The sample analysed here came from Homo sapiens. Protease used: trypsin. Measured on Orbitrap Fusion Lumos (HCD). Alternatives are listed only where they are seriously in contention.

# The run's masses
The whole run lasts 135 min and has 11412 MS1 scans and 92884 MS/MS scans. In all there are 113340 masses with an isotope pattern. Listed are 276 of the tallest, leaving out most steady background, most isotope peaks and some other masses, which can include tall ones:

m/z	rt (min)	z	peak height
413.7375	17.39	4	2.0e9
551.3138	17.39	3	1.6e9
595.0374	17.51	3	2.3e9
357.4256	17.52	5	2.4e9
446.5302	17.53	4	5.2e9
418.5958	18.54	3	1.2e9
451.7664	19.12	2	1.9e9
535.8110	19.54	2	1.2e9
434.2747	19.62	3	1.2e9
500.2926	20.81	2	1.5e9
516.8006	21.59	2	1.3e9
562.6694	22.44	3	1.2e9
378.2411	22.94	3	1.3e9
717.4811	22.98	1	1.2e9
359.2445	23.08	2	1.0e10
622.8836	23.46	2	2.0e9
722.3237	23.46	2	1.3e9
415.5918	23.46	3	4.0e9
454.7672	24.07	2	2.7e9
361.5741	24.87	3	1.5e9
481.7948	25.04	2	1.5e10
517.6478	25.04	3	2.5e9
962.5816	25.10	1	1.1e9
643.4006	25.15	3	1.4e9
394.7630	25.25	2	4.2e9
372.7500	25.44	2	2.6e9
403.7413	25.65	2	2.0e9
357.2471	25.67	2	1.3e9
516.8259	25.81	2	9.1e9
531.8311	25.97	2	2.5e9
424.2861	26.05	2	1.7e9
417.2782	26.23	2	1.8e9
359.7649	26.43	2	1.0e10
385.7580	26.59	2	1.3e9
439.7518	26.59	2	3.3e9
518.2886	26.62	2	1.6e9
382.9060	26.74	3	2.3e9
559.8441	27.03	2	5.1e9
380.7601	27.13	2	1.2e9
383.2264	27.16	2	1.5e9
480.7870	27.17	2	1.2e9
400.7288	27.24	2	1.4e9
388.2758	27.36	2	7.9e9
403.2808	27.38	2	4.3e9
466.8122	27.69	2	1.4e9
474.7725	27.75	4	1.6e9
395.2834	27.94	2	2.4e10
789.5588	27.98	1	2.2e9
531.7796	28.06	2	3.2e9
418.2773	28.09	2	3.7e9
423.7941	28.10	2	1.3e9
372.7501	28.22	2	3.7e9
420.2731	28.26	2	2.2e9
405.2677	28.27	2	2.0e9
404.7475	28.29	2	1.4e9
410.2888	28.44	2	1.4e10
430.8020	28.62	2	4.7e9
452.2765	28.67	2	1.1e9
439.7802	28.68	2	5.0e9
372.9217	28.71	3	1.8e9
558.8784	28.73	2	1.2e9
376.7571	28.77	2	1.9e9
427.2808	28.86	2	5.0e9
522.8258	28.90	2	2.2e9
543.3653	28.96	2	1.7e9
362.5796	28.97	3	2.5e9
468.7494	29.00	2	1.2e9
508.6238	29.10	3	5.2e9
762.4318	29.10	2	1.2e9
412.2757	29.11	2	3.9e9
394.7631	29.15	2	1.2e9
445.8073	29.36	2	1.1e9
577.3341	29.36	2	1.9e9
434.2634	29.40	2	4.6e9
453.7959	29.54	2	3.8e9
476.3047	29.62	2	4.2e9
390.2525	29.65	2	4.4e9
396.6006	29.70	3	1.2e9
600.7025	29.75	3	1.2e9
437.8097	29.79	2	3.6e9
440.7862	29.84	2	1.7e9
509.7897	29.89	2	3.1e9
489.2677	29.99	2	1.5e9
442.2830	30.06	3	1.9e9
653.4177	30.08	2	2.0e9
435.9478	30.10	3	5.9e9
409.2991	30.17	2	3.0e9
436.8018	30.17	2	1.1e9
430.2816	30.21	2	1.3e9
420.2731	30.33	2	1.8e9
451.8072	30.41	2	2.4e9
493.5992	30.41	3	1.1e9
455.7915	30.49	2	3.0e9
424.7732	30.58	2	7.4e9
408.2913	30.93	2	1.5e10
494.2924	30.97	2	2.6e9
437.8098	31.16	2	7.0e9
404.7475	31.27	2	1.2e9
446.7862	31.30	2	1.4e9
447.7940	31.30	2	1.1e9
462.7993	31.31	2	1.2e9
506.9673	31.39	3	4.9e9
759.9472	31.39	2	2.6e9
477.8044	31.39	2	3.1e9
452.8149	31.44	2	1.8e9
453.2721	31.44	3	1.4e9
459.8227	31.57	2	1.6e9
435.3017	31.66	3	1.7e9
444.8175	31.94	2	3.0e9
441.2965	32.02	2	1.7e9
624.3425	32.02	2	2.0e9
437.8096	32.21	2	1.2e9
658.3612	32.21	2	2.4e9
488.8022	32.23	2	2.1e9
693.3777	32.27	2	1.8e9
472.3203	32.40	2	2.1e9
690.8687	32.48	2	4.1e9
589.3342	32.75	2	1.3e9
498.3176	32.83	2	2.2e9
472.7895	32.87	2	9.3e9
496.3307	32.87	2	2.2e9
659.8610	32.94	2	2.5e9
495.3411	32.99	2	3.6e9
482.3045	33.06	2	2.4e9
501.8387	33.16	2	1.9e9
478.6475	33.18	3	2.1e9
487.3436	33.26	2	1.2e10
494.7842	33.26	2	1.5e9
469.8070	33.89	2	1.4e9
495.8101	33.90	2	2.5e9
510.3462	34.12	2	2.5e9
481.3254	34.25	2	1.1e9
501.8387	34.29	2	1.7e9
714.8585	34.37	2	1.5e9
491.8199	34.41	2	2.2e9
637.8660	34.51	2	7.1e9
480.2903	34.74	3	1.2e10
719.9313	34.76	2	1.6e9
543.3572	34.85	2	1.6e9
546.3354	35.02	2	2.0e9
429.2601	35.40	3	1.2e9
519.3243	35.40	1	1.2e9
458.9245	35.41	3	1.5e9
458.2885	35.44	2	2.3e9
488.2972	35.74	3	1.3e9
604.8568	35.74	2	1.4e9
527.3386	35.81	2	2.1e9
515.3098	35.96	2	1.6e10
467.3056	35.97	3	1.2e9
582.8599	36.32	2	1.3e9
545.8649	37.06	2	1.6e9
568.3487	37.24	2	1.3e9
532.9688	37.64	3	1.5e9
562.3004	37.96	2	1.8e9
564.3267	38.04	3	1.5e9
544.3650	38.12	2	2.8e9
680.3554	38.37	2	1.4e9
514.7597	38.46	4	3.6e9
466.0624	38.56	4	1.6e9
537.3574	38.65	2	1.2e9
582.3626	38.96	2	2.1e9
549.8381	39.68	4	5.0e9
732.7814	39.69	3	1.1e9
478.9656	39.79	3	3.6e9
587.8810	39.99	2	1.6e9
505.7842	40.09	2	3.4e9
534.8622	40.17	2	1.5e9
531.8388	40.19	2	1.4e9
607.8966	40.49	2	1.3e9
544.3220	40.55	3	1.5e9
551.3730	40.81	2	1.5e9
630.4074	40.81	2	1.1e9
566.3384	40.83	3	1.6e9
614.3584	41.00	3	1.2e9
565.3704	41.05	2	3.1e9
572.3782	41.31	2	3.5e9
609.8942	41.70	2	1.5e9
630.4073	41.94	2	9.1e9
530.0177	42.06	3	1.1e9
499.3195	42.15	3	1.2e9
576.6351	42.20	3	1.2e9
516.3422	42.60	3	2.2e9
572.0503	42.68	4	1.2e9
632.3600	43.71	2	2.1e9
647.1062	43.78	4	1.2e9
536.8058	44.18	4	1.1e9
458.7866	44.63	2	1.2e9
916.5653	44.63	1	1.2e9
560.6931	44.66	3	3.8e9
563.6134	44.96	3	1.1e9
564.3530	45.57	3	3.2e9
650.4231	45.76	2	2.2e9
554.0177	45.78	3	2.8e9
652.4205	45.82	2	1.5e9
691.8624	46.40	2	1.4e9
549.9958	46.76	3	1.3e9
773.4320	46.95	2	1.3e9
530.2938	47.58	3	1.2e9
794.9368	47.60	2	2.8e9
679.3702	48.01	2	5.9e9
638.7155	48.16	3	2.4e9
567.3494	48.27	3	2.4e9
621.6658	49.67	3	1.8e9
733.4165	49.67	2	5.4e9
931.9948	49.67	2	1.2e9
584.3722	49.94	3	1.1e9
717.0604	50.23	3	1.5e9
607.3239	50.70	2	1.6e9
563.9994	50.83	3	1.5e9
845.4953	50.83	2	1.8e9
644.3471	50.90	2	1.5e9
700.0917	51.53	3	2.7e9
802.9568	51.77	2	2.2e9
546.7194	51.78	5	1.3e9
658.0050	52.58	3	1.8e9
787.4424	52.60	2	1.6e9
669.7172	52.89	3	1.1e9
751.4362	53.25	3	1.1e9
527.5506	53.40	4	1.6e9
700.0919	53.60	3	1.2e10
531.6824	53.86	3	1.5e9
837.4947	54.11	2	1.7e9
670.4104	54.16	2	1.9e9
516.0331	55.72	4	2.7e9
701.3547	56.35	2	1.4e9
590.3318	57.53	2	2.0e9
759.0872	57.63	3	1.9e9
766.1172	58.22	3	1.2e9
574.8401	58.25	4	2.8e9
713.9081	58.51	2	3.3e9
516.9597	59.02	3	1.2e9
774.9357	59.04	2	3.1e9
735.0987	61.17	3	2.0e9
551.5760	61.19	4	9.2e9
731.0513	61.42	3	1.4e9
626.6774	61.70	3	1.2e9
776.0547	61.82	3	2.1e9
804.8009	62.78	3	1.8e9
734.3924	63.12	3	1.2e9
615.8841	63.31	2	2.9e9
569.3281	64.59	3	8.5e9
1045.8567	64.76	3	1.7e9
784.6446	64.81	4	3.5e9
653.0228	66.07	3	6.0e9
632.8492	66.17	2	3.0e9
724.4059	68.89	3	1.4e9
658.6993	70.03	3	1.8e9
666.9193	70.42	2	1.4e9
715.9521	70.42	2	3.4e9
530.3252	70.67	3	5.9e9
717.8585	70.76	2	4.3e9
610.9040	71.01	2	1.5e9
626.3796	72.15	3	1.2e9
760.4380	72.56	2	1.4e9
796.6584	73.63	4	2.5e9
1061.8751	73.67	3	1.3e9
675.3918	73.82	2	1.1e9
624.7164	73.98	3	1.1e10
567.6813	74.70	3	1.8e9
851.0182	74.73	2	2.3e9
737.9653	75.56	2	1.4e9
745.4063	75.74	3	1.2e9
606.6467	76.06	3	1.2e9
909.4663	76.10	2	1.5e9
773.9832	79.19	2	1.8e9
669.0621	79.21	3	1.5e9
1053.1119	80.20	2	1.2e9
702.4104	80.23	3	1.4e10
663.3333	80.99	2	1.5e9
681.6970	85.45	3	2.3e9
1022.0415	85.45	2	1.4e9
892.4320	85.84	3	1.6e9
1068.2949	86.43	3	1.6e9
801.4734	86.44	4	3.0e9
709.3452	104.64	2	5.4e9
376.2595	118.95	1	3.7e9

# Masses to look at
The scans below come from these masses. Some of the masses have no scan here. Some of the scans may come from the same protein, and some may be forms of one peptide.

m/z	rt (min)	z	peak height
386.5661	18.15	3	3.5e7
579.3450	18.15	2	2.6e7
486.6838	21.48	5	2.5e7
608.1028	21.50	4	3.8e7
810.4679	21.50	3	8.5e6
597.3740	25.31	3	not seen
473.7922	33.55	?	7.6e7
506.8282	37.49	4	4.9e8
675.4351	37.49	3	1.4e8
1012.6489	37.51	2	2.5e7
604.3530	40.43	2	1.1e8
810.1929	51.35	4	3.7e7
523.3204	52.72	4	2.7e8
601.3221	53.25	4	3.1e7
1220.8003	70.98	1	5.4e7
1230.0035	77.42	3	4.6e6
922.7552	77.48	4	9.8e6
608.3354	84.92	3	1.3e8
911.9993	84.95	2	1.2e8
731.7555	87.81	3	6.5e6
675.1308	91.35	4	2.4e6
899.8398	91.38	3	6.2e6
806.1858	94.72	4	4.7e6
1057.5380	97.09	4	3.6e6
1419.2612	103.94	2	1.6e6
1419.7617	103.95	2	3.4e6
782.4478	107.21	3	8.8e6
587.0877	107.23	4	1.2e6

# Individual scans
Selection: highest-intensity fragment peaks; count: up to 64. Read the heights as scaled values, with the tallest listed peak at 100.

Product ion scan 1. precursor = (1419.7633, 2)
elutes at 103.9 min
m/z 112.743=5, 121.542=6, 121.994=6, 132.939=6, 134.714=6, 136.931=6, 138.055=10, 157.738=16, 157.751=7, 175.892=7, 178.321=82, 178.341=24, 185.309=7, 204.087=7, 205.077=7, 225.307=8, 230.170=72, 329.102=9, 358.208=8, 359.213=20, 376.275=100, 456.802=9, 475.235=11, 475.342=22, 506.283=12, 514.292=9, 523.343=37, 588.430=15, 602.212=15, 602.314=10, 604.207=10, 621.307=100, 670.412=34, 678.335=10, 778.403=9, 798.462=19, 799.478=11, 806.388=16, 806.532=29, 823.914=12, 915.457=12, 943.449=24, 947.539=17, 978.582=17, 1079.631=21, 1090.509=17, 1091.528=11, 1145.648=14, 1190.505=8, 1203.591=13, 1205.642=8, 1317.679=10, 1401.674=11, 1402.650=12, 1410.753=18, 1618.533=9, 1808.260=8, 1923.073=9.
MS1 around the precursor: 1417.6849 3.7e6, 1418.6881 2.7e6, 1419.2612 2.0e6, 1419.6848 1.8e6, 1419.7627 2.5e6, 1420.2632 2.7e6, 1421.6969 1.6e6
Ranked matches:
1. (tmt)-EFN(deam)GQHFILEEAITGDFALVK(tmt) at M+1 (90%)
Protein: Succinyl-CoA:3-ketoacid coenzyme A transferase 1, mitochondrial (OXCT1, P55809)
Peak labels: 376.28 y1 | 475.34 y2 | 588.43 y3 | 806.53 y5 | 978.58 y7 | 1079.63 y8 | 359.21 b1 | 506.28 b2 | 621.31 b3 | 678.34 b4 | 806.39 b5 | 943.45 b6 | 1090.51 b7 | 1203.59 b8 | 915.46 a6 | 1410.75 precursor-NH3++ | 230.17 tag ion

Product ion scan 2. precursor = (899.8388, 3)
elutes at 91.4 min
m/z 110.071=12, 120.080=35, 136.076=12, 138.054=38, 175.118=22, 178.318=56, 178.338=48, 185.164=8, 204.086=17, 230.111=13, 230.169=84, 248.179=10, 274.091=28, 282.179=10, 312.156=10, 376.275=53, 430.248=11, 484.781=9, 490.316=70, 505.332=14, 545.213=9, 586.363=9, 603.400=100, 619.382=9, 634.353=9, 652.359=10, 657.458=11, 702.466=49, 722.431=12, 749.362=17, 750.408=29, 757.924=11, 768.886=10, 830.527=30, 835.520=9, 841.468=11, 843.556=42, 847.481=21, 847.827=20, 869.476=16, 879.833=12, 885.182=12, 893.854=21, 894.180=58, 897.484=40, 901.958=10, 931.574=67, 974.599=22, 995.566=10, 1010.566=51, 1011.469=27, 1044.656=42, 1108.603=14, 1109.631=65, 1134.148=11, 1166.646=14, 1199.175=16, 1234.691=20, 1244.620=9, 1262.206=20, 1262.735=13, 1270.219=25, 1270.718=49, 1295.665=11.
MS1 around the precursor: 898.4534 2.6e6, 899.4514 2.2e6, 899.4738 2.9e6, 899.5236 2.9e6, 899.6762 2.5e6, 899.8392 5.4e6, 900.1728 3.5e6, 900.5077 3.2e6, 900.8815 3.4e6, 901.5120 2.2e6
Ranked matches:
1. FK(tmt)NMFLVGEGDSVITQVLNK(tmt) (99%)
Protein: PC4 and SFRS1-interacting protein (PSIP1, O75475)
Peak labels: 376.28 y1 | 490.32 y2 | 603.40 y3 | 702.47 y4 | 830.53 y5 | 931.57 y6 | 1044.66 y7 | 505.33 b2 | 750.41 b4 | 897.48 b5 | 1010.57 b6 | 1109.63 b7 | 1166.65 b8 | 768.89 b12-H2O++ | 230.11 int TQ | 120.08 F immonium | 230.17 tag ion

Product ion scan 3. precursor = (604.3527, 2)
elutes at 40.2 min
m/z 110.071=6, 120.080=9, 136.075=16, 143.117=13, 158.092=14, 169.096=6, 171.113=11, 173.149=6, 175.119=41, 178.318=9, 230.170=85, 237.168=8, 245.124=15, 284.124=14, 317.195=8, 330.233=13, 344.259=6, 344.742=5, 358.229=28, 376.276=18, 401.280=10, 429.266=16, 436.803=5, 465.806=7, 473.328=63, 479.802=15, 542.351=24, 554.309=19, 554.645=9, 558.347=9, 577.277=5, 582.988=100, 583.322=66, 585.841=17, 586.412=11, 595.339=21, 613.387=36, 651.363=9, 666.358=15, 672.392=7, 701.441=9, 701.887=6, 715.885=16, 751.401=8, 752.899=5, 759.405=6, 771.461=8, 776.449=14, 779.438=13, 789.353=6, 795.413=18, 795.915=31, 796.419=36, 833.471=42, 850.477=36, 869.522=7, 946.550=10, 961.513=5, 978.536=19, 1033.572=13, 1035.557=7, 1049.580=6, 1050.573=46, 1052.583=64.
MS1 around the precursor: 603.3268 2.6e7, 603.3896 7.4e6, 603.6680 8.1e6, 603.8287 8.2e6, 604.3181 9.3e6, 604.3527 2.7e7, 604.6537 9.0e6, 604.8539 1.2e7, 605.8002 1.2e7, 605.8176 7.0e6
Ranked matches:
1. (tmt)-QIAFSVASR (30%)
2. (tmt)-IQAFSVASR (15%)
The order of two neighbouring residues is in doubt.
Peak labels under the best match: 175.12 y1 | 666.36 y6 | 850.48 y8 | 358.23 b1 | 542.35 b3 | 776.45 b5 | 946.55 b7 | 1033.57 b8 | 158.09 y1-NH3 | 245.12 y2-NH3 | 672.39 b4-NH3 | 330.23 a1 | 595.34 precursor-H2O++ | 120.08 F immonium | 230.17 tag ion

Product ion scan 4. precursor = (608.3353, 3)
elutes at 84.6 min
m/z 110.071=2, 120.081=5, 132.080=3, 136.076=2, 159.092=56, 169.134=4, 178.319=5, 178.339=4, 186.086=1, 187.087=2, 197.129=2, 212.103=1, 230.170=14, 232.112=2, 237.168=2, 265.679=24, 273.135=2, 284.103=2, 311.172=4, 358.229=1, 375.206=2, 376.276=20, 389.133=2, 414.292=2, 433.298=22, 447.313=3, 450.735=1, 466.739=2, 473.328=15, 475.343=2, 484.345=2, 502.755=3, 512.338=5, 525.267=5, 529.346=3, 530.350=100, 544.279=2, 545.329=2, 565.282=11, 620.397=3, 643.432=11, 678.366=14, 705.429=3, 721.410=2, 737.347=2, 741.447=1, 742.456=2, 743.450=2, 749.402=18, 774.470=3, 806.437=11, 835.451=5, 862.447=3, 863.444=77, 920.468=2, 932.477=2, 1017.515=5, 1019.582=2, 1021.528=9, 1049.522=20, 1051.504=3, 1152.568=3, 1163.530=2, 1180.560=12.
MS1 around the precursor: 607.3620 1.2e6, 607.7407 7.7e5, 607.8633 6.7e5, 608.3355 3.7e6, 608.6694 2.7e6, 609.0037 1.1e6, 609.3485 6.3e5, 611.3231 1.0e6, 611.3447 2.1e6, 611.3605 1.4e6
Ranked matches:
1. (tmt)-YGDLANWMIPGK(tmt) (99%)
Protein: Succinyl-CoA:3-ketoacid coenzyme A transferase 1, mitochondrial (OXCT1, P55809) (or a close relative)
Peak labels: 376.28 y1 | 433.30 y2 | 530.35 y3 | 265.68 y3++ | 643.43 y4 | 774.47 y5 | 565.28 b3 | 678.37 b4 | 749.40 b5 | 863.44 b6 | 1049.52 b7 | 1180.56 b8 | 512.34 y3-H2O | 1163.53 b8-NH3 | 721.41 a5 | 835.45 a6 | 1021.53 a7 | 1152.57 a8 | 186.09 int AN | 136.08 Y immonium | 159.09 W immonium | 230.17 tag ion

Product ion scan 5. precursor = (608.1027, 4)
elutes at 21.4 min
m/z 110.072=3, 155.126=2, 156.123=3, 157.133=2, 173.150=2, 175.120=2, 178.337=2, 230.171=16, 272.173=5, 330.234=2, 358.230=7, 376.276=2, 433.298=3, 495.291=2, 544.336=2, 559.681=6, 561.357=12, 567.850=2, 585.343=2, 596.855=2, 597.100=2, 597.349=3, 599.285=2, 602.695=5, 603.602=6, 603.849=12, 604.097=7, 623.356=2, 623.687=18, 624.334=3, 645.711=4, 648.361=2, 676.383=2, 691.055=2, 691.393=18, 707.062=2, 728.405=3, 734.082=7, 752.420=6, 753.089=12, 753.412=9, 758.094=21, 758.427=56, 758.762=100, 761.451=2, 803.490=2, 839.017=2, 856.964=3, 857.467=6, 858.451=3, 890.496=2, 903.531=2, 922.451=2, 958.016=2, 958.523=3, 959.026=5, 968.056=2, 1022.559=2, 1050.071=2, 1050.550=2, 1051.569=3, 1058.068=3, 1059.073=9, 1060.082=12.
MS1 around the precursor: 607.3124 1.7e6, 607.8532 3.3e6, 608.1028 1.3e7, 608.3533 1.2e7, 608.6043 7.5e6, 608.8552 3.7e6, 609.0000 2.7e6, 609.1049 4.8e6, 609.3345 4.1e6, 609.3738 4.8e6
Ranked matches:
1. (tmt)-QHEEANK(tmt)TK(tmt)DQGK(tmt) (99%)
Protein: PC4 and SFRS1-interacting protein (PSIP1, O75475)
Peak labels: 376.28 y1 | 433.30 y2 | 561.36 y3 | 676.38 y4 | 567.85 y6++ | 803.49 y8++ | 839.02 y9++ | 559.68 y9+++ | 903.53 y10++ | 602.70 y10+++ | 968.06 y11++ | 645.71 y11+++ | 691.39 y12+++ | 358.23 b1 | 495.29 b2 | 624.33 b3 | 648.36 b7++ | 585.34 b9+++ | 623.69 b10+++ | 544.34 y3-NH3 | 330.23 a1 | 603.60 precursor-H2O++++ | 603.85 precursor-NH3++++ | 110.07 H immonium | 230.17 tag ion | 604.10 precursor-NH3++++ 13C

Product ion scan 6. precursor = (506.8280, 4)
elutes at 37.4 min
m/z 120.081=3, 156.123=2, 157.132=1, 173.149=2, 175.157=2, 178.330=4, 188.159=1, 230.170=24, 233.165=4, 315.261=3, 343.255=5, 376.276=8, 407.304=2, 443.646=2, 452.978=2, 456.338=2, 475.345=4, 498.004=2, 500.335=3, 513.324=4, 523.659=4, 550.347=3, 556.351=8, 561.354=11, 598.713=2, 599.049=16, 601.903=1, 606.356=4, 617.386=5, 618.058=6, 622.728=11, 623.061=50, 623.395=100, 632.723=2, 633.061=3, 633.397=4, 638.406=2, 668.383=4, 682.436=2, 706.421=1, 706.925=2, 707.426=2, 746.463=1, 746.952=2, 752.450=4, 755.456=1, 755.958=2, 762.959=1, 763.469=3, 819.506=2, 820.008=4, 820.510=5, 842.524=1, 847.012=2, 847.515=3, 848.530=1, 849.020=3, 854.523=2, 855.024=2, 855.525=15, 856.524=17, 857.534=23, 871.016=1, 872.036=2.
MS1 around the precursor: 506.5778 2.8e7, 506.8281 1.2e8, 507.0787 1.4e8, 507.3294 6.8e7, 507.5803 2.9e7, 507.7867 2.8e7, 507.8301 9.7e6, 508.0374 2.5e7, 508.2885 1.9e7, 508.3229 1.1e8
Ranked matches:
1. (tmt)-LIK(tmt)GEK(tmt)YEK(tmt) (90%)
Protein: Succinyl-CoA:3-ketoacid coenzyme A transferase 1, mitochondrial (OXCT1, P55809)
Peak labels: 376.28 y1 | 668.38 y3 | 513.32 y4++ | 606.36 y6++ | 523.66 y7+++ | 561.35 y8+++ | 343.26 b1 | 456.34 b2 | 407.30 b3++ | 500.34 b5++ | 452.98 b6+++ | 550.35 b8+++ | 315.26 a1 | 230.17 tag ion

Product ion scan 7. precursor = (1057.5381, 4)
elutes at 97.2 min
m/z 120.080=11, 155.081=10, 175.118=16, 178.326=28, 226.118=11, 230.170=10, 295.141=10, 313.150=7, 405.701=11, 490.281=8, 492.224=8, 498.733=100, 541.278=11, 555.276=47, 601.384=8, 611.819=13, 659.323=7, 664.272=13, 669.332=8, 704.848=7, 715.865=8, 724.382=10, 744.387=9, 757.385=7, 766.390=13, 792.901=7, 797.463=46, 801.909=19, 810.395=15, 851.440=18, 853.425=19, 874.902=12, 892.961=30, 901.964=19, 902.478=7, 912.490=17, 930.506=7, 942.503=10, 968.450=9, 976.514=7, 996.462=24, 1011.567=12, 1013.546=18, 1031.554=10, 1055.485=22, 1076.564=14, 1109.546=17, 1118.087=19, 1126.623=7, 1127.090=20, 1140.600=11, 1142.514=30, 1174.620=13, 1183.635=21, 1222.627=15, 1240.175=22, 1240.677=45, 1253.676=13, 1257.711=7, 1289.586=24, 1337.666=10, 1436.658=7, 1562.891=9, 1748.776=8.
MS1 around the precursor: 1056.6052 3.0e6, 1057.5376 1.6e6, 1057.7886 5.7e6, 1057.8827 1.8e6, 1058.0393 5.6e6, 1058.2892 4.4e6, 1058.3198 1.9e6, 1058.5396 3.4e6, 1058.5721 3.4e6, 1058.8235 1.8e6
Ranked matches:
1. (tmt)-QHEADADLIN(deam)AGK(tmt)ETVTILPGASFFSSDESFAMIR (95%)
Protein: Succinyl-CoA:3-ketoacid coenzyme A transferase 1, mitochondrial (OXCT1, P55809)
Peak labels: 175.12 y1 | 490.28 y4 | 724.38 y6 | 853.43 y7 | 968.45 y8 | 1055.49 y9 | 1142.51 y10 | 1289.59 y11 | 1436.66 y12 | 1748.78 y16 | 874.90 y16++ | 810.40 b5 | 405.70 b5++ | 996.46 b7 | 498.73 b7++ | 1109.55 b8 | 555.28 b8++ | 1222.63 b9 | 611.82 b9++ | 1337.67 b10 | 669.33 b10++ | 704.85 b11++ | 976.51 b14++ | 1076.56 b16++ | 1127.09 b17++ | 1183.64 b18++ | 1240.18 b19++ | 1118.09 b17-H2O++ | 1174.62 b18-H2O++ | 155.08 int PG | 226.12 int PGA | 313.15 int PGAS | 120.08 F immonium | 230.17 tag ion | 1240.68 b19++ 13C

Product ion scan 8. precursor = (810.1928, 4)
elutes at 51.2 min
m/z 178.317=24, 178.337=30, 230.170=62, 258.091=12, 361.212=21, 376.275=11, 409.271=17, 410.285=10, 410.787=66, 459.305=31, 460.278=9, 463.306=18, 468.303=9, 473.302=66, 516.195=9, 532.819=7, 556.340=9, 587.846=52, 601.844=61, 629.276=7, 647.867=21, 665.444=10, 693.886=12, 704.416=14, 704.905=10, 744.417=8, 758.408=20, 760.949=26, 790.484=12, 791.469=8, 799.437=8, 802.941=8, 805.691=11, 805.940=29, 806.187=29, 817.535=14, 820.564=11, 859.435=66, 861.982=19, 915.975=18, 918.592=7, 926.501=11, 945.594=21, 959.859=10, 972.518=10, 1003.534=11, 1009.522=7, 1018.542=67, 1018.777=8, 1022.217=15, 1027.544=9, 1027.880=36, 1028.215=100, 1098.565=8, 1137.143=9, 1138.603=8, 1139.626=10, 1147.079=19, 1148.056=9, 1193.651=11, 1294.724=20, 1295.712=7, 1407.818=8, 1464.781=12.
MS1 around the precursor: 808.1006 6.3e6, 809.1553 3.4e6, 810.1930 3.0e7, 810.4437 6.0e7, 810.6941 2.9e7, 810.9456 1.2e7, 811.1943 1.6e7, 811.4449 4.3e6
Ranked matches:
1. (tmt)-MVK(tmt)QPC(cam)PSESDIITEEDK(tmt)SK(tmt) (99%)
Protein: PC4 and SFRS1-interacting protein (PSIP1, O75475)
Peak labels: 376.28 y1 | 463.31 y2 | 820.56 y3 | 410.79 y3++ | 468.30 y4++ | 532.82 y5++ | 1294.72 y7 | 647.87 y7++ | 1407.82 y8 | 704.42 y8++ | 760.95 y9++ | 861.98 y11++ | 926.50 y12++ | 1018.54 y14++ | 1098.57 y15++ | 1147.08 y16++ | 959.86 y19+++ | 361.21 b1 | 460.28 b2 | 817.54 b3 | 409.27 b3++ | 945.59 b4 | 473.30 b4++ | 601.84 b6++ | 693.89 b8++ | 758.41 b9++ | 859.44 b11++ | 915.98 b12++ | 972.52 b13++ | 805.69 precursor-H2O++++ | 805.94 precursor-NH3++++ | 258.09 int PC(cam) | 516.20 int PSESD | 629.28 int PSESDI | 230.17 tag ion | 806.19 precursor-NH3++++ 13C

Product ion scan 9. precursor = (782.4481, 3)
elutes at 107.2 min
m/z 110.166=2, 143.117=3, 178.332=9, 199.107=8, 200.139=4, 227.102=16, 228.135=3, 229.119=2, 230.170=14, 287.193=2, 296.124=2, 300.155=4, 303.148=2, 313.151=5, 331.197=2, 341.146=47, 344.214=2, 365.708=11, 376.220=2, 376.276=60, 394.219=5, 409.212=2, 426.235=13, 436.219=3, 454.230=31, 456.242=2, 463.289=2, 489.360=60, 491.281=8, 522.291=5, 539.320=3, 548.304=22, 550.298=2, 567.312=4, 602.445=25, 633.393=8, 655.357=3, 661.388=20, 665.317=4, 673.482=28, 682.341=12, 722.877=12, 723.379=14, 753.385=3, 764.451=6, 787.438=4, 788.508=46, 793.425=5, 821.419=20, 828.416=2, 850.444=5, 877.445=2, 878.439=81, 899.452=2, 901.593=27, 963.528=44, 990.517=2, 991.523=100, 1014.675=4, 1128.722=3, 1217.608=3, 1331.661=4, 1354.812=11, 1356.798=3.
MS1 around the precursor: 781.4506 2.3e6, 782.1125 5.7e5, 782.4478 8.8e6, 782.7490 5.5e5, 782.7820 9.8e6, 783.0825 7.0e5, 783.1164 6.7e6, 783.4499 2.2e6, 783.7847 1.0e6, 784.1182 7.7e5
Ranked matches:
1. (tmt)-GGFGLC(cam)GIPENLIDALLK(tmt) (99%)
Protein: Succinyl-CoA:3-ketoacid coenzyme A transferase 1, mitochondrial (OXCT1, P55809)
Peak labels: 376.28 y1 | 489.36 y2 | 602.45 y3 | 673.48 y4 | 788.51 y5 | 901.59 y6 | 1014.68 y7 | 1128.72 y8 | 1354.81 y10 | 287.19 b1 | 344.21 b2 | 491.28 b3 | 548.30 b4 | 661.39 b5 | 821.42 b6 | 878.44 b7 | 991.52 b8 | 1217.61 b10 | 1331.66 b11 | 463.29 a3 | 633.39 a5 | 793.43 a6 | 850.44 a7 | 963.53 a8 | 199.11 int PE-CO | 200.14 int NL-CO | 227.10 int PE | 228.14 int NL | 229.12 int ID | 300.16 int IDA | 341.15 int PEN | 454.23 int IPEN | 567.31 int PENLI | 682.34 int PENLID | 230.17 tag ion

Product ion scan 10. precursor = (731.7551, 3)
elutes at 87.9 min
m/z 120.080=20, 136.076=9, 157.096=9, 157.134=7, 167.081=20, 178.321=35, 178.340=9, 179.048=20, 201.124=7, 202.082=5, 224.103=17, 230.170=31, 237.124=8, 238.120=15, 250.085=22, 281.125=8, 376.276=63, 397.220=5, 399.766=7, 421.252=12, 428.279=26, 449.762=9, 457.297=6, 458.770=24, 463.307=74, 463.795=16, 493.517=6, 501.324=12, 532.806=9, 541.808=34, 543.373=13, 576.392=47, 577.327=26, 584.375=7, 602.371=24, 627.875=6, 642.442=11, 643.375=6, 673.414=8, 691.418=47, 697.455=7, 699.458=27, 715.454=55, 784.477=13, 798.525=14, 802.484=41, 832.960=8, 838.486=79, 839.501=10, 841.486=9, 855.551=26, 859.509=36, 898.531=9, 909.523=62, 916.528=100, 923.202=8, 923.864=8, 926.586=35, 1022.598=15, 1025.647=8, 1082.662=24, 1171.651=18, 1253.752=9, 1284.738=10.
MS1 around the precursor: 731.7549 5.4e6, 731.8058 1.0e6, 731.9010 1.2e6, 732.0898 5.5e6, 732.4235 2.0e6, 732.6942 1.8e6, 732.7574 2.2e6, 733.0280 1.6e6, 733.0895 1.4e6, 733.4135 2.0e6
Ranked matches:
1. (tmt)-ASLTLSGGPSALAFDLSK(tmt) (99%)
Protein: Protein PAXX (PAXX, Q9BUH6)
Peak labels: 376.28 y1 | 463.31 y2 | 576.39 y3 | 691.42 y4 | 838.49 y5 | 909.52 y6 | 501.32 b3 | 602.37 b4 | 715.45 b5 | 802.48 b6 | 859.51 b7 | 916.53 b8 | 1171.65 b11 | 1284.74 b12 | 673.41 y4-H2O | 784.48 b6-H2O | 201.12 int SL | 202.08 int SGG | 120.08 F immonium | 230.17 tag ion

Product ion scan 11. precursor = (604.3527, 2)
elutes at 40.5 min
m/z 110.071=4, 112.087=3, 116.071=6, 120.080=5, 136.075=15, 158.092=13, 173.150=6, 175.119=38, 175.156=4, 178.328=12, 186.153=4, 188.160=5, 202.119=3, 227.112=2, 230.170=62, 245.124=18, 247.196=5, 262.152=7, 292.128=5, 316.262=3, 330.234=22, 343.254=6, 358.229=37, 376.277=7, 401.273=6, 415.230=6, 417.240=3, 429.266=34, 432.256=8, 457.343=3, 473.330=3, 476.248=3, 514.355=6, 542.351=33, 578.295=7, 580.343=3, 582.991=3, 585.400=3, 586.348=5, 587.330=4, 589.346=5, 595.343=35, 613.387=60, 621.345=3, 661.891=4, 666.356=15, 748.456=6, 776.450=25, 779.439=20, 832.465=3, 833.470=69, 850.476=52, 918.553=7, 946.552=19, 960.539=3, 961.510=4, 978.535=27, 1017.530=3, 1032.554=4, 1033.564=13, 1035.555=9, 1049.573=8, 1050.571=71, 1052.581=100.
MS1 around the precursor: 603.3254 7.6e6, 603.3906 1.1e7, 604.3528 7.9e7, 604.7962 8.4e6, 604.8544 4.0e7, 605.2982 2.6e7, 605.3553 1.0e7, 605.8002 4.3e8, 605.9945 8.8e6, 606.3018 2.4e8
Ranked matches:
1. (tmt)-IQAFSVASR (60%)
Protein: Adhesion G-protein coupled receptor V1 (ADGRV1, Q8WXG9), if the peptide is right
Peak labels: 175.12 y1 | 262.15 y2 | 432.26 y4 | 666.36 y6 | 343.25 b1 | 542.35 b3 | 776.45 b5 | 946.55 b7 | 158.09 y1-NH3 | 245.12 y2-NH3 | 415.23 y4-NH3 | 514.36 a3 | 748.46 a5 | 595.34 precursor-H2O++ | 112.09 R-NH3 immonium | 120.08 F immonium | 230.17 tag ion

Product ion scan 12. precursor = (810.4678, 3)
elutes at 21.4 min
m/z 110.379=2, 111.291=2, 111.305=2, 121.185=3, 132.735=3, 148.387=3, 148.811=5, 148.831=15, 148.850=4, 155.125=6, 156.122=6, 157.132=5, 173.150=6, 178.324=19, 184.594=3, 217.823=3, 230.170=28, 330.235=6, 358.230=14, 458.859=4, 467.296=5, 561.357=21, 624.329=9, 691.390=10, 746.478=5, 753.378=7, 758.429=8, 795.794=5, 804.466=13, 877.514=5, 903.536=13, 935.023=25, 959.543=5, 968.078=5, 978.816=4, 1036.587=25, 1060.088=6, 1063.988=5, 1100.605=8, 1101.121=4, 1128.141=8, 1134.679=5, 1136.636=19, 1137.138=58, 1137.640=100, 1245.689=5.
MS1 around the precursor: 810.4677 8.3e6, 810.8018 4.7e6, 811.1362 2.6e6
Same neutral mass as scan 5, in a different charge state and at about the same time. Shared peaks include that scan's b1, b3, y3, y10++ and y11++.
Ranked matches:
1. (tmt)-QHEEANK(tmt)TK(tmt)DQGK(tmt) (99%)
Protein: PC4 and SFRS1-interacting protein (PSIP1, O75475)
Peak labels: 561.36 y3 | 1134.68 y6 | 746.48 y7++ | 903.54 y10++ | 968.08 y11++ | 1036.59 y12++ | 358.23 b1 | 624.33 b3 | 753.38 b4 | 877.51 b9++ | 935.02 b10++ | 959.54 y11-NH3++ | 330.24 a1 | 467.30 a2 | 804.47 precursor-H2O+++ | 230.17 tag ion

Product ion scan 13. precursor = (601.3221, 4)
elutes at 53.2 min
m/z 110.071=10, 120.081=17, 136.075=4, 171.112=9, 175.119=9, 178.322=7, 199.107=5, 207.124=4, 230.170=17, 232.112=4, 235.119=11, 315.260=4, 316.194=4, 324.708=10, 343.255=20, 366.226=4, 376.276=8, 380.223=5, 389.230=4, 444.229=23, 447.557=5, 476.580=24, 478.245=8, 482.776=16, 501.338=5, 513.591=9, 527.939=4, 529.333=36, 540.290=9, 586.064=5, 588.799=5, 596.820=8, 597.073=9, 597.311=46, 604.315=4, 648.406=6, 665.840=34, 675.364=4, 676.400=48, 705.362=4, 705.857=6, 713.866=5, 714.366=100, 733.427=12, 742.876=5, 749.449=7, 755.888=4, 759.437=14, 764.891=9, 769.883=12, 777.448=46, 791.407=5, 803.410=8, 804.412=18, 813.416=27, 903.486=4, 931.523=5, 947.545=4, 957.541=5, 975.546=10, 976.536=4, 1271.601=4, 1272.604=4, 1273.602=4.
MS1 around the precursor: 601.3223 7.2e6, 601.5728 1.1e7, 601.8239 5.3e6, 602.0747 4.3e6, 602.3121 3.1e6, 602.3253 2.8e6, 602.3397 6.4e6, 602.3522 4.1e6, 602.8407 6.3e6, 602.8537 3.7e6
Ranked matches:
1. (tmt)-LWFTPTPHNDK(tmt)EAMTR (99%)
Protein: Nipped-B-like protein (NIPBL, Q6KC79)
Peak labels: 175.12 y1 | 478.25 y4 | 482.78 y6++ | 540.29 y7++ | 597.31 y8++ | 665.84 y9++ | 444.23 y9+++ | 714.37 y10++ | 476.58 y10+++ | 764.89 y11++ | 813.42 y12++ | 343.26 b1 | 529.33 b2 | 676.40 b3 | 777.45 b4 | 975.55 b6 | 588.80 y8-NH3++ | 705.36 y10-H2O++ | 705.86 y10-NH3++ | 755.89 y11-H2O++ | 804.41 y12-H2O++ | 759.44 b4-H2O | 957.54 b6-H2O | 315.26 a1 | 501.34 a2 | 648.41 a3 | 749.45 a4 | 596.82 precursor-H2O++++ | 171.11 int TP-CO | 199.11 int TP | 207.12 int PH-CO | 235.12 int PH | 110.07 H immonium | 120.08 F immonium | 230.17 tag ion | 597.07 precursor-H2O++++ 13C

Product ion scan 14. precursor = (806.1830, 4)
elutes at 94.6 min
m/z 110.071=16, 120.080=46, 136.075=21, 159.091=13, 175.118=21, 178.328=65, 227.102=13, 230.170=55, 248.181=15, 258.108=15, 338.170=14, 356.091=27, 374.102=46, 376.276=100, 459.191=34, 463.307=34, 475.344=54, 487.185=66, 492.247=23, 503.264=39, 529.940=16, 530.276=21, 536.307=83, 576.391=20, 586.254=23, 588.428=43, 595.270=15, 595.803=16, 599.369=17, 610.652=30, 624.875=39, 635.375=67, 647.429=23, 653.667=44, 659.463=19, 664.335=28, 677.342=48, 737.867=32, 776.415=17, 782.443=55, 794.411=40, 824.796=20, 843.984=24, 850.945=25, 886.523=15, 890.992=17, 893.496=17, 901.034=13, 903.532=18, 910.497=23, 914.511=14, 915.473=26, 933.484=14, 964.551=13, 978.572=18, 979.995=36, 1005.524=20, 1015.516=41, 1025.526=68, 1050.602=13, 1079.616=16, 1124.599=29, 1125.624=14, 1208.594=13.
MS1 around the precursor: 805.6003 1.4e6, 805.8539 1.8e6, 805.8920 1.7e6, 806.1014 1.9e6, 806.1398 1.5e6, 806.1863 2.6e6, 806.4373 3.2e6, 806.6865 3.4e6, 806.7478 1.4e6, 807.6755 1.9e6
Ranked matches:
1. (tmt)-EVREFN(deam)GQHFILEEAITGDFALVK(tmt) (95%)
Protein: Succinyl-CoA:3-ketoacid coenzyme A transferase 1, mitochondrial (OXCT1, P55809)
Peak labels: 376.28 y1 | 475.34 y2 | 588.43 y3 | 659.46 y4 | 978.57 y7 | 1079.62 y8 | 1005.52 b6 | 503.26 b6++ | 595.80 b8++ | 664.34 b9++ | 737.87 b10++ | 492.25 b10+++ | 794.41 b11++ | 529.94 b11+++ | 850.95 b12++ | 915.47 b13++ | 610.65 b13+++ | 980.00 b14++ | 653.67 b14+++ | 1015.52 b15++ | 677.34 b15+++ | 1208.59 b19++ | 110.07 H immonium | 120.08 F immonium | 230.17 tag ion | 530.28 b11+++ 13C

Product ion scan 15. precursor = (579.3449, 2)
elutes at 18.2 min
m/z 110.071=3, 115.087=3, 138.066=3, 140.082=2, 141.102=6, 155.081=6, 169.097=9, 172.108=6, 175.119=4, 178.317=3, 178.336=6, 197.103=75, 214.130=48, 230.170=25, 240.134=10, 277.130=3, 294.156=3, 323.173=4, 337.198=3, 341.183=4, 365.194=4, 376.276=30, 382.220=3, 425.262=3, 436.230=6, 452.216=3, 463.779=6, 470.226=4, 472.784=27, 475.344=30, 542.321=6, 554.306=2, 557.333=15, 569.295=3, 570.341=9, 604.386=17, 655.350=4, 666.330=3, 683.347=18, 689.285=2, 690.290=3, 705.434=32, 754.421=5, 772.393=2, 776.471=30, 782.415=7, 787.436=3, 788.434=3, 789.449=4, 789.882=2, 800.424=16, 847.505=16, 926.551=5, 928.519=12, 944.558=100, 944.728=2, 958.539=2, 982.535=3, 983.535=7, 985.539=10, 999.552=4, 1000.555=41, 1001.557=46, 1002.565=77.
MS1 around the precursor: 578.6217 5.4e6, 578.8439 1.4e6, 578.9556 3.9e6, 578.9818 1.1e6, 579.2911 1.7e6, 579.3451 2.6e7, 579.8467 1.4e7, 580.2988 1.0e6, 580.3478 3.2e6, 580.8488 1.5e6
Ranked matches:
1. GRPAATEVK(tmt) (99%)
Protein: PC4 and SFRS1-interacting protein (PSIP1, O75475)
Peak labels: 376.28 y1 | 475.34 y2 | 604.39 y3 | 705.43 y4 | 776.47 y5 | 847.51 y6 | 944.56 y7 | 472.78 y7++ | 214.13 b2 | 382.22 b4 | 554.31 b6 | 683.35 b7 | 782.42 b8 | 926.55 y7-H2O | 463.78 y7-H2O++ | 542.32 y8-NH3++ | 197.10 b2-NH3 | 294.16 b3-NH3 | 365.19 b4-NH3 | 436.23 b5-NH3 | 655.35 a7 | 754.42 a8 | 570.34 precursor-H2O++ | 141.10 int PA-CO | 169.10 int PA | 240.13 int PAA | 341.18 int PAAT | 470.23 int PAATE | 569.30 int PAATEV | 230.17 tag ion

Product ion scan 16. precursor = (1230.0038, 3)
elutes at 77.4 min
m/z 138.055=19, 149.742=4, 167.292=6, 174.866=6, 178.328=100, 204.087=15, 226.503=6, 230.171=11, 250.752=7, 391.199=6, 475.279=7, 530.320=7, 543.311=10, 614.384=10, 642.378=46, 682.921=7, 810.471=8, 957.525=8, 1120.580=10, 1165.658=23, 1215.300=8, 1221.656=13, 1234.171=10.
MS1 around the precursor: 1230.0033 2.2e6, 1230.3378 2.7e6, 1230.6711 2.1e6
Ranked matches:
1. (tmt)-AGGAGVPAFYTPTGYGTLVQEGGSPIK(tmt)YNK(tmt) (60%)
Protein: Succinyl-CoA:3-ketoacid coenzyme A transferase 1, mitochondrial (OXCT1, P55809), if the peptide is right
Peak labels: 682.92 y8++ | 1234.17 y19++ | 543.31 b5 | 642.38 b6 | 810.47 b8 | 957.53 b9 | 1120.58 b10 | 1221.66 b11 | 614.38 a6 | 230.17 tag ion

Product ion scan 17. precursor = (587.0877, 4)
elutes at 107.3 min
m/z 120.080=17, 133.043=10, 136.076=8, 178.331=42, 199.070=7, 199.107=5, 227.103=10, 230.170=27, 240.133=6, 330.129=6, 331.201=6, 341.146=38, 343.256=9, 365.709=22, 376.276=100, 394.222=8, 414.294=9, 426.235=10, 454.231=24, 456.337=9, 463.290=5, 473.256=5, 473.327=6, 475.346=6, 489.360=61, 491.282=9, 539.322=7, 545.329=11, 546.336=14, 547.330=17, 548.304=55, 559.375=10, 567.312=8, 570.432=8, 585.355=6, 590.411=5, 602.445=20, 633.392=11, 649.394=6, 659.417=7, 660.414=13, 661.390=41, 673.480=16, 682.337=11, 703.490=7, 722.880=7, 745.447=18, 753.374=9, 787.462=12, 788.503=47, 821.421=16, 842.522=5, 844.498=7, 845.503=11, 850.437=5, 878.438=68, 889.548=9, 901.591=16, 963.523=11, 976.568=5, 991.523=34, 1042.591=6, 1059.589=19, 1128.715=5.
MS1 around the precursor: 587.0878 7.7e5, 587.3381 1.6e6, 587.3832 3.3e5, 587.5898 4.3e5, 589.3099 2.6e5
The same neutral mass as scan 9, in a different charge state and at about the same time. The peaks in common include scan 9's b8, y1, y2, y3, y4, y5, y6 and y8.
Ranked matches:
1. (tmt)-GGFGLC(cam)GIPENLIDALLK(tmt) (99%)
Protein: Succinyl-CoA:3-ketoacid coenzyme A transferase 1, mitochondrial (OXCT1, P55809)
Peak labels: 376.28 y1 | 489.36 y2 | 602.45 y3 | 673.48 y4 | 788.50 y5 | 901.59 y6 | 1128.72 y8 | 491.28 b3 | 548.30 b4 | 661.39 b5 | 821.42 b6 | 878.44 b7 | 991.52 b8 | 463.29 a3 | 633.39 a5 | 963.52 a8 | 199.11 int PE-CO | 227.10 int PE | 341.15 int PEN | 454.23 int IPEN | 567.31 int PENLI | 682.34 int PENLID | 120.08 F immonium | 133.04 C(cam) immonium | 230.17 tag ion

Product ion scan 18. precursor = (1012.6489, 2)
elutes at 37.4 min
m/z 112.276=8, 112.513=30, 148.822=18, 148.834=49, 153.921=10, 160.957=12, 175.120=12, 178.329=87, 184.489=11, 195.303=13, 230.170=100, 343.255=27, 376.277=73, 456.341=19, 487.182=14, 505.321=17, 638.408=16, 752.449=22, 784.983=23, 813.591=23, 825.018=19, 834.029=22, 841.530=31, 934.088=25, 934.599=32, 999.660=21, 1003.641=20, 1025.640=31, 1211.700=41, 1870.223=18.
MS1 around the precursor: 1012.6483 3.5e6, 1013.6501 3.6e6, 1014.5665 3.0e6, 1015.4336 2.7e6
Same neutral mass as scan 6, at another charge and at about the same time. The peaks in common include that scan's b1, b2 and y1.
Ranked matches:
1. (tmt)-LIK(tmt)GEK(tmt)YEK(tmt) (99%)
Protein: Succinyl-CoA:3-ketoacid coenzyme A transferase 1, mitochondrial (OXCT1, P55809)
Peak labels: 376.28 y1 | 505.32 y2 | 1025.64 y4 | 1211.70 y6 | 784.98 y7++ | 841.53 y8++ | 343.26 b1 | 456.34 b2 | 813.59 b3 | 999.66 b5 | 825.02 b8++ | 1003.64 precursor-H2O++ | 230.17 tag ion

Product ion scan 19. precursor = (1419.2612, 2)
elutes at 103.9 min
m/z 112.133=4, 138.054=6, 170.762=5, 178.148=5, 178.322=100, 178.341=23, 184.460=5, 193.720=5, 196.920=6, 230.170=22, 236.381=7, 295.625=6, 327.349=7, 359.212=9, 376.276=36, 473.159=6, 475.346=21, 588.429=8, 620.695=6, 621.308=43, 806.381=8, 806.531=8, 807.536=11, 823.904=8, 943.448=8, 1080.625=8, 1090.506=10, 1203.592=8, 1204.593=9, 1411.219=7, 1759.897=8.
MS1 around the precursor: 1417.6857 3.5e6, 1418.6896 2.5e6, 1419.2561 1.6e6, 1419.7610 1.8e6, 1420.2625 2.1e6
Against scan 14, the neutral mass is about 384.20 Da lighter. Recurring here: scan 14's y1, y2 and y3.
Ranked matches:
1. (tmt)-EFN(deam)GQHFILEEAITGDFALVK(tmt) (98%)
Protein: Succinyl-CoA:3-ketoacid coenzyme A transferase 1, mitochondrial (OXCT1, P55809)
Peak labels: 376.28 y1 | 475.35 y2 | 588.43 y3 | 806.53 y5 | 359.21 b1 | 621.31 b3 | 806.38 b5 | 943.45 b6 | 1090.51 b7 | 1203.59 b8 | 230.17 tag ion | 1204.59 b8 13C

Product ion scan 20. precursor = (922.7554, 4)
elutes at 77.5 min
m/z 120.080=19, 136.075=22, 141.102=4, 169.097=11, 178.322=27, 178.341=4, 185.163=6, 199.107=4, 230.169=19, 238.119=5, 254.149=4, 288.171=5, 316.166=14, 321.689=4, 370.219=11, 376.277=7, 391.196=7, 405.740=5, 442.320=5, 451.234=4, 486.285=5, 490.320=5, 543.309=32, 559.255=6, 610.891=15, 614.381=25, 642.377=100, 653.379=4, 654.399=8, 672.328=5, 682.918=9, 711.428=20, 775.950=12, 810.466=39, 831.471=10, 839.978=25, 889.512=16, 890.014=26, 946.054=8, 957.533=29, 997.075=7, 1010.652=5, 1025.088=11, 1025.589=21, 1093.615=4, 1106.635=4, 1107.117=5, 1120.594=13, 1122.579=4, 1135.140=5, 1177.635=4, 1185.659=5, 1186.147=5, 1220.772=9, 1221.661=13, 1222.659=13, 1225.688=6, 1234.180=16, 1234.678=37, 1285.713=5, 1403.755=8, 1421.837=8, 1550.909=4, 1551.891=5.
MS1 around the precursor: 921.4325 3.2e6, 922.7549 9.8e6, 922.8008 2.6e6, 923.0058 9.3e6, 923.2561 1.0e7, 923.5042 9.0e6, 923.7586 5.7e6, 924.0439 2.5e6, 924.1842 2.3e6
Ranked matches:
1. (tmt)-AGGAGVPAFYTPTGYGTLVQEGGSPIK(tmt)YNK(tmt) (99%)
Protein: Succinyl-CoA:3-ketoacid coenzyme A transferase 1, mitochondrial (OXCT1, P55809)
Peak labels: 376.28 y1 | 490.32 y2 | 653.38 y3 | 1010.65 y4 | 1220.77 y6 | 610.89 y6++ | 654.40 y7++ | 682.92 y8++ | 1421.84 y9 | 711.43 y9++ | 1550.91 y10 | 775.95 y10++ | 839.98 y11++ | 889.51 y12++ | 946.05 y13++ | 1025.09 y15++ | 1106.64 y16++ | 1135.14 y17++ | 1185.66 y18++ | 1234.18 y19++ | 486.29 b4 | 543.31 b5 | 642.38 b6 | 810.47 b8 | 957.53 b9 | 1120.59 b10 | 1221.66 b11 | 831.47 y11-NH3++ | 614.38 a6 | 141.10 int PA-CO | 169.10 int PA | 199.11 int TP | 254.15 int GVP | 316.17 int PAF | 120.08 F immonium | 136.08 Y immonium | 230.17 tag ion | 890.01 y12++ 13C | 1025.59 y15++ 13C | 1222.66 b11 13C | 1234.68 y19++ 13C

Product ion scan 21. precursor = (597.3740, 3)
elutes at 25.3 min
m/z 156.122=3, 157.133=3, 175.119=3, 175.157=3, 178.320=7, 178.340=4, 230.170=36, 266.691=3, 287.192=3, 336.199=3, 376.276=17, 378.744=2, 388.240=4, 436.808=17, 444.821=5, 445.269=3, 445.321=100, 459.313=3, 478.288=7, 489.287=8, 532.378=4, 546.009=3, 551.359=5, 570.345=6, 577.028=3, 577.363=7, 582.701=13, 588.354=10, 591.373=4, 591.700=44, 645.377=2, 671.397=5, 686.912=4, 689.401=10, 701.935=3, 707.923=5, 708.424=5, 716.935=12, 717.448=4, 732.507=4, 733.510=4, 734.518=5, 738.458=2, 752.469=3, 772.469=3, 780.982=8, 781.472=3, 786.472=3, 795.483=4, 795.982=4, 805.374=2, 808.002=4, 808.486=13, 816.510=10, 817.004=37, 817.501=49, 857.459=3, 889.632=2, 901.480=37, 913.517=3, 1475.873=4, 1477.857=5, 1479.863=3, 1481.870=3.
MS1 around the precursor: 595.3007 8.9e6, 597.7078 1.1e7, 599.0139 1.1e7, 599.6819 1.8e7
Ranked matches:
1. (tmt)-GTTVTPDK(tmt)RK(tmt) (99%)
Protein: Proteasomal ubiquitin receptor ADRM1 (ADRM1, Q16186)
Peak labels: 376.28 y1 | 532.38 y2 | 266.69 y2++ | 889.63 y3 | 445.32 y3++ | 551.36 y5++ | 701.94 y8++ | 752.47 y9++ | 287.19 b1 | 388.24 b2 | 489.29 b3 | 588.35 b4 | 689.40 b5 | 901.48 b7 | 707.92 b9++ | 436.81 y3-NH3++ | 570.35 b4-H2O | 671.40 b5-H2O | 591.37 precursor-H2O+++ | 591.70 precursor-NH3+++ | 230.17 tag ion | 708.42 b9++ 13C

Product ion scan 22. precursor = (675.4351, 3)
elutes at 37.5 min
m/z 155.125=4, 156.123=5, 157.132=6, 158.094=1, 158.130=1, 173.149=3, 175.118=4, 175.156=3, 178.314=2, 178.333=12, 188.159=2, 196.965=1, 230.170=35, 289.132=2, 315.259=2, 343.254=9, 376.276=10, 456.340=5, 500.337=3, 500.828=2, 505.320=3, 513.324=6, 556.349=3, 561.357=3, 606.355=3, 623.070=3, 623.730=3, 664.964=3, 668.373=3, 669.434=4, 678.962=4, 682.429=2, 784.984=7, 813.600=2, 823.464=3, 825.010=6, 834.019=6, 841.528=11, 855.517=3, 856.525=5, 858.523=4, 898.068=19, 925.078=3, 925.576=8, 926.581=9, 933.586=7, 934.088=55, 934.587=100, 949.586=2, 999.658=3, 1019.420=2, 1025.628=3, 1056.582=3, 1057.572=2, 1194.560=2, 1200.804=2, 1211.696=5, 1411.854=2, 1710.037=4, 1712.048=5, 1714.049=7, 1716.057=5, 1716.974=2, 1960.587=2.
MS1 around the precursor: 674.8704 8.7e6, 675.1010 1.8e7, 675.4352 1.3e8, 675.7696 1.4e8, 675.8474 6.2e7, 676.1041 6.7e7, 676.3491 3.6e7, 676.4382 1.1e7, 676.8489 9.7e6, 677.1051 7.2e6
The same neutral mass as scan 18, at another charge and at about the same time. Shared peaks include scan 18's b5, b8++, y1, y2, y4, y6, y7++ and y8++.
Ranked matches:
1. (tmt)-LIK(tmt)GEK(tmt)YEK(tmt) (99%)
Protein: Succinyl-CoA:3-ketoacid coenzyme A transferase 1, mitochondrial (OXCT1, P55809)
Peak labels: 376.28 y1 | 505.32 y2 | 668.37 y3 | 1025.63 y4 | 513.32 y4++ | 1211.70 y6 | 606.36 y6++ | 784.98 y7++ | 841.53 y8++ | 561.36 y8+++ | 343.25 b1 | 456.34 b2 | 813.60 b3 | 999.66 b5 | 500.34 b5++ | 678.96 b6++ | 825.01 b8++ | 315.26 a1 | 669.43 precursor-H2O+++ | 230.17 tag ion

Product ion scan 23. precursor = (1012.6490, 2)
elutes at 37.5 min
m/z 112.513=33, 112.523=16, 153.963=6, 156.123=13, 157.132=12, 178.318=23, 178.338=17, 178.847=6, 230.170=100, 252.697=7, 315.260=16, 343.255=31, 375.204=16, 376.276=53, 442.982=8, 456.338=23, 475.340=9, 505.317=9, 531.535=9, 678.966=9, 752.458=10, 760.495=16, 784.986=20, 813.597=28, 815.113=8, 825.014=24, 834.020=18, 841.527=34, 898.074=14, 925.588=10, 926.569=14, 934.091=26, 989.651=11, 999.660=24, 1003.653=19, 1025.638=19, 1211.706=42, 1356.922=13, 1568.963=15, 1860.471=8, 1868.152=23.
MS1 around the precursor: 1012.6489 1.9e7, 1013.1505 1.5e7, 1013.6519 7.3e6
Same neutral mass as scan 22, in a different charge state and at about the same time. The peaks in common include scan 22's b6++, b8++, y1, y2, y4, y6, y7++ and y8++.
Ranked matches:
1. (tmt)-LIK(tmt)GEK(tmt)YEK(tmt) (99%)
Protein: Succinyl-CoA:3-ketoacid coenzyme A transferase 1, mitochondrial (OXCT1, P55809)
Peak labels: 376.28 y1 | 505.32 y2 | 1025.64 y4 | 1211.71 y6 | 1568.96 y7 | 784.99 y7++ | 841.53 y8++ | 343.26 b1 | 456.34 b2 | 813.60 b3 | 999.66 b5 | 1356.92 b6 | 678.97 b6++ | 760.50 b7++ | 825.01 b8++ | 315.26 a1 | 1003.65 precursor-H2O++ | 230.17 tag ion

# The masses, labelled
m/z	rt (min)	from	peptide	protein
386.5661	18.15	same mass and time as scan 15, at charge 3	GRPAATEVK(tmt)	PSIP1
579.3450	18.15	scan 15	GRPAATEVK(tmt)	PSIP1
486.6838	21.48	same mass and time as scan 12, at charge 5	(tmt)-QHEEANK(tmt)TK(tmt)DQGK(tmt)	PSIP1
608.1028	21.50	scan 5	(tmt)-QHEEANK(tmt)TK(tmt)DQGK(tmt)	PSIP1
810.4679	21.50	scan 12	(tmt)-QHEEANK(tmt)TK(tmt)DQGK(tmt)	PSIP1
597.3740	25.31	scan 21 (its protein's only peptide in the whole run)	(tmt)-GTTVTPDK(tmt)RK(tmt)	ADRM1 (rests on one peptide)
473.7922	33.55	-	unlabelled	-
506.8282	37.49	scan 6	(tmt)-LIK(tmt)GEK(tmt)YEK(tmt)	OXCT1
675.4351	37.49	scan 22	(tmt)-LIK(tmt)GEK(tmt)YEK(tmt)	OXCT1
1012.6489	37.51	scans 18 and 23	(tmt)-LIK(tmt)GEK(tmt)YEK(tmt)	OXCT1
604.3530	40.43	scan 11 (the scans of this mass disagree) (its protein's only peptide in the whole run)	(tmt)-IQAFSVASR (uncertain)	ADGRV1, if the peptide is right (rests on one peptide)
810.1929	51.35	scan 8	(tmt)-MVK(tmt)QPC(cam)PSESDIITEEDK(tmt)SK(tmt)	PSIP1
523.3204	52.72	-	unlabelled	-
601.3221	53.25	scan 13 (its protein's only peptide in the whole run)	(tmt)-LWFTPTPHNDK(tmt)EAMTR	NIPBL (rests on one peptide)
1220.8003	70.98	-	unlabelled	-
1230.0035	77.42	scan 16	(tmt)-AGGAGVPAFYTPTGYGTLVQEGGSPIK(tmt)YNK(tmt) (uncertain)	OXCT1, if the peptide is right
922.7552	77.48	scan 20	(tmt)-AGGAGVPAFYTPTGYGTLVQEGGSPIK(tmt)YNK(tmt)	OXCT1
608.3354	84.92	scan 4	(tmt)-YGDLANWMIPGK(tmt)	OXCT1 (or a close relative)
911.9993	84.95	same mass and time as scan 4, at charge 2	(tmt)-YGDLANWMIPGK(tmt)	OXCT1 (or a close relative)
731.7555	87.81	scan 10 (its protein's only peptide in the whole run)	(tmt)-ASLTLSGGPSALAFDLSK(tmt)	PAXX (rests on one peptide)
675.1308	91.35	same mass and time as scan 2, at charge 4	FK(tmt)NMFLVGEGDSVITQVLNK(tmt)	PSIP1
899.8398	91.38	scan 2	FK(tmt)NMFLVGEGDSVITQVLNK(tmt)	PSIP1
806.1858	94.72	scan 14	(tmt)-EVREFN(deam)GQHFILEEAITGDFALVK(tmt)	OXCT1
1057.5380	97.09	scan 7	(tmt)-QHEADADLIN(deam)AGK(tmt)ETVTILPGASFFSSDESFAMIR	OXCT1
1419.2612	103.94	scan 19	(tmt)-EFN(deam)GQHFILEEAITGDFALVK(tmt)	OXCT1
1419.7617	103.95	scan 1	(tmt)-EFN(deam)GQHFILEEAITGDFALVK(tmt) at M+1	OXCT1
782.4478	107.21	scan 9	(tmt)-GGFGLC(cam)GIPENLIDALLK(tmt)	OXCT1
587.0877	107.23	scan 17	(tmt)-GGFGLC(cam)GIPENLIDALLK(tmt)	OXCT1

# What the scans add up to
- Scans 1, 4, 6, 7, 9, 14, 17, 18, 19, 20, 22 and 23: 7 peptides of Succinyl-CoA:3-ketoacid coenzyme A transferase 1, mitochondrial (OXCT1, P55809). These scans cover residues 62-79, 147-176, 188-211, 269-277, 356-390 and 407-418 of its 520 residues. 1 of the peptides could also come from a close relative. Scan 16 may belong here too.
- Scans 2, 5, 8, 12 and 15: 4 peptides of PC4 and SFRS1-interacting protein (PSIP1, O75475). These scans cover residues 181-189, 199-218, 423-442 and 449-461 of its 530 residues.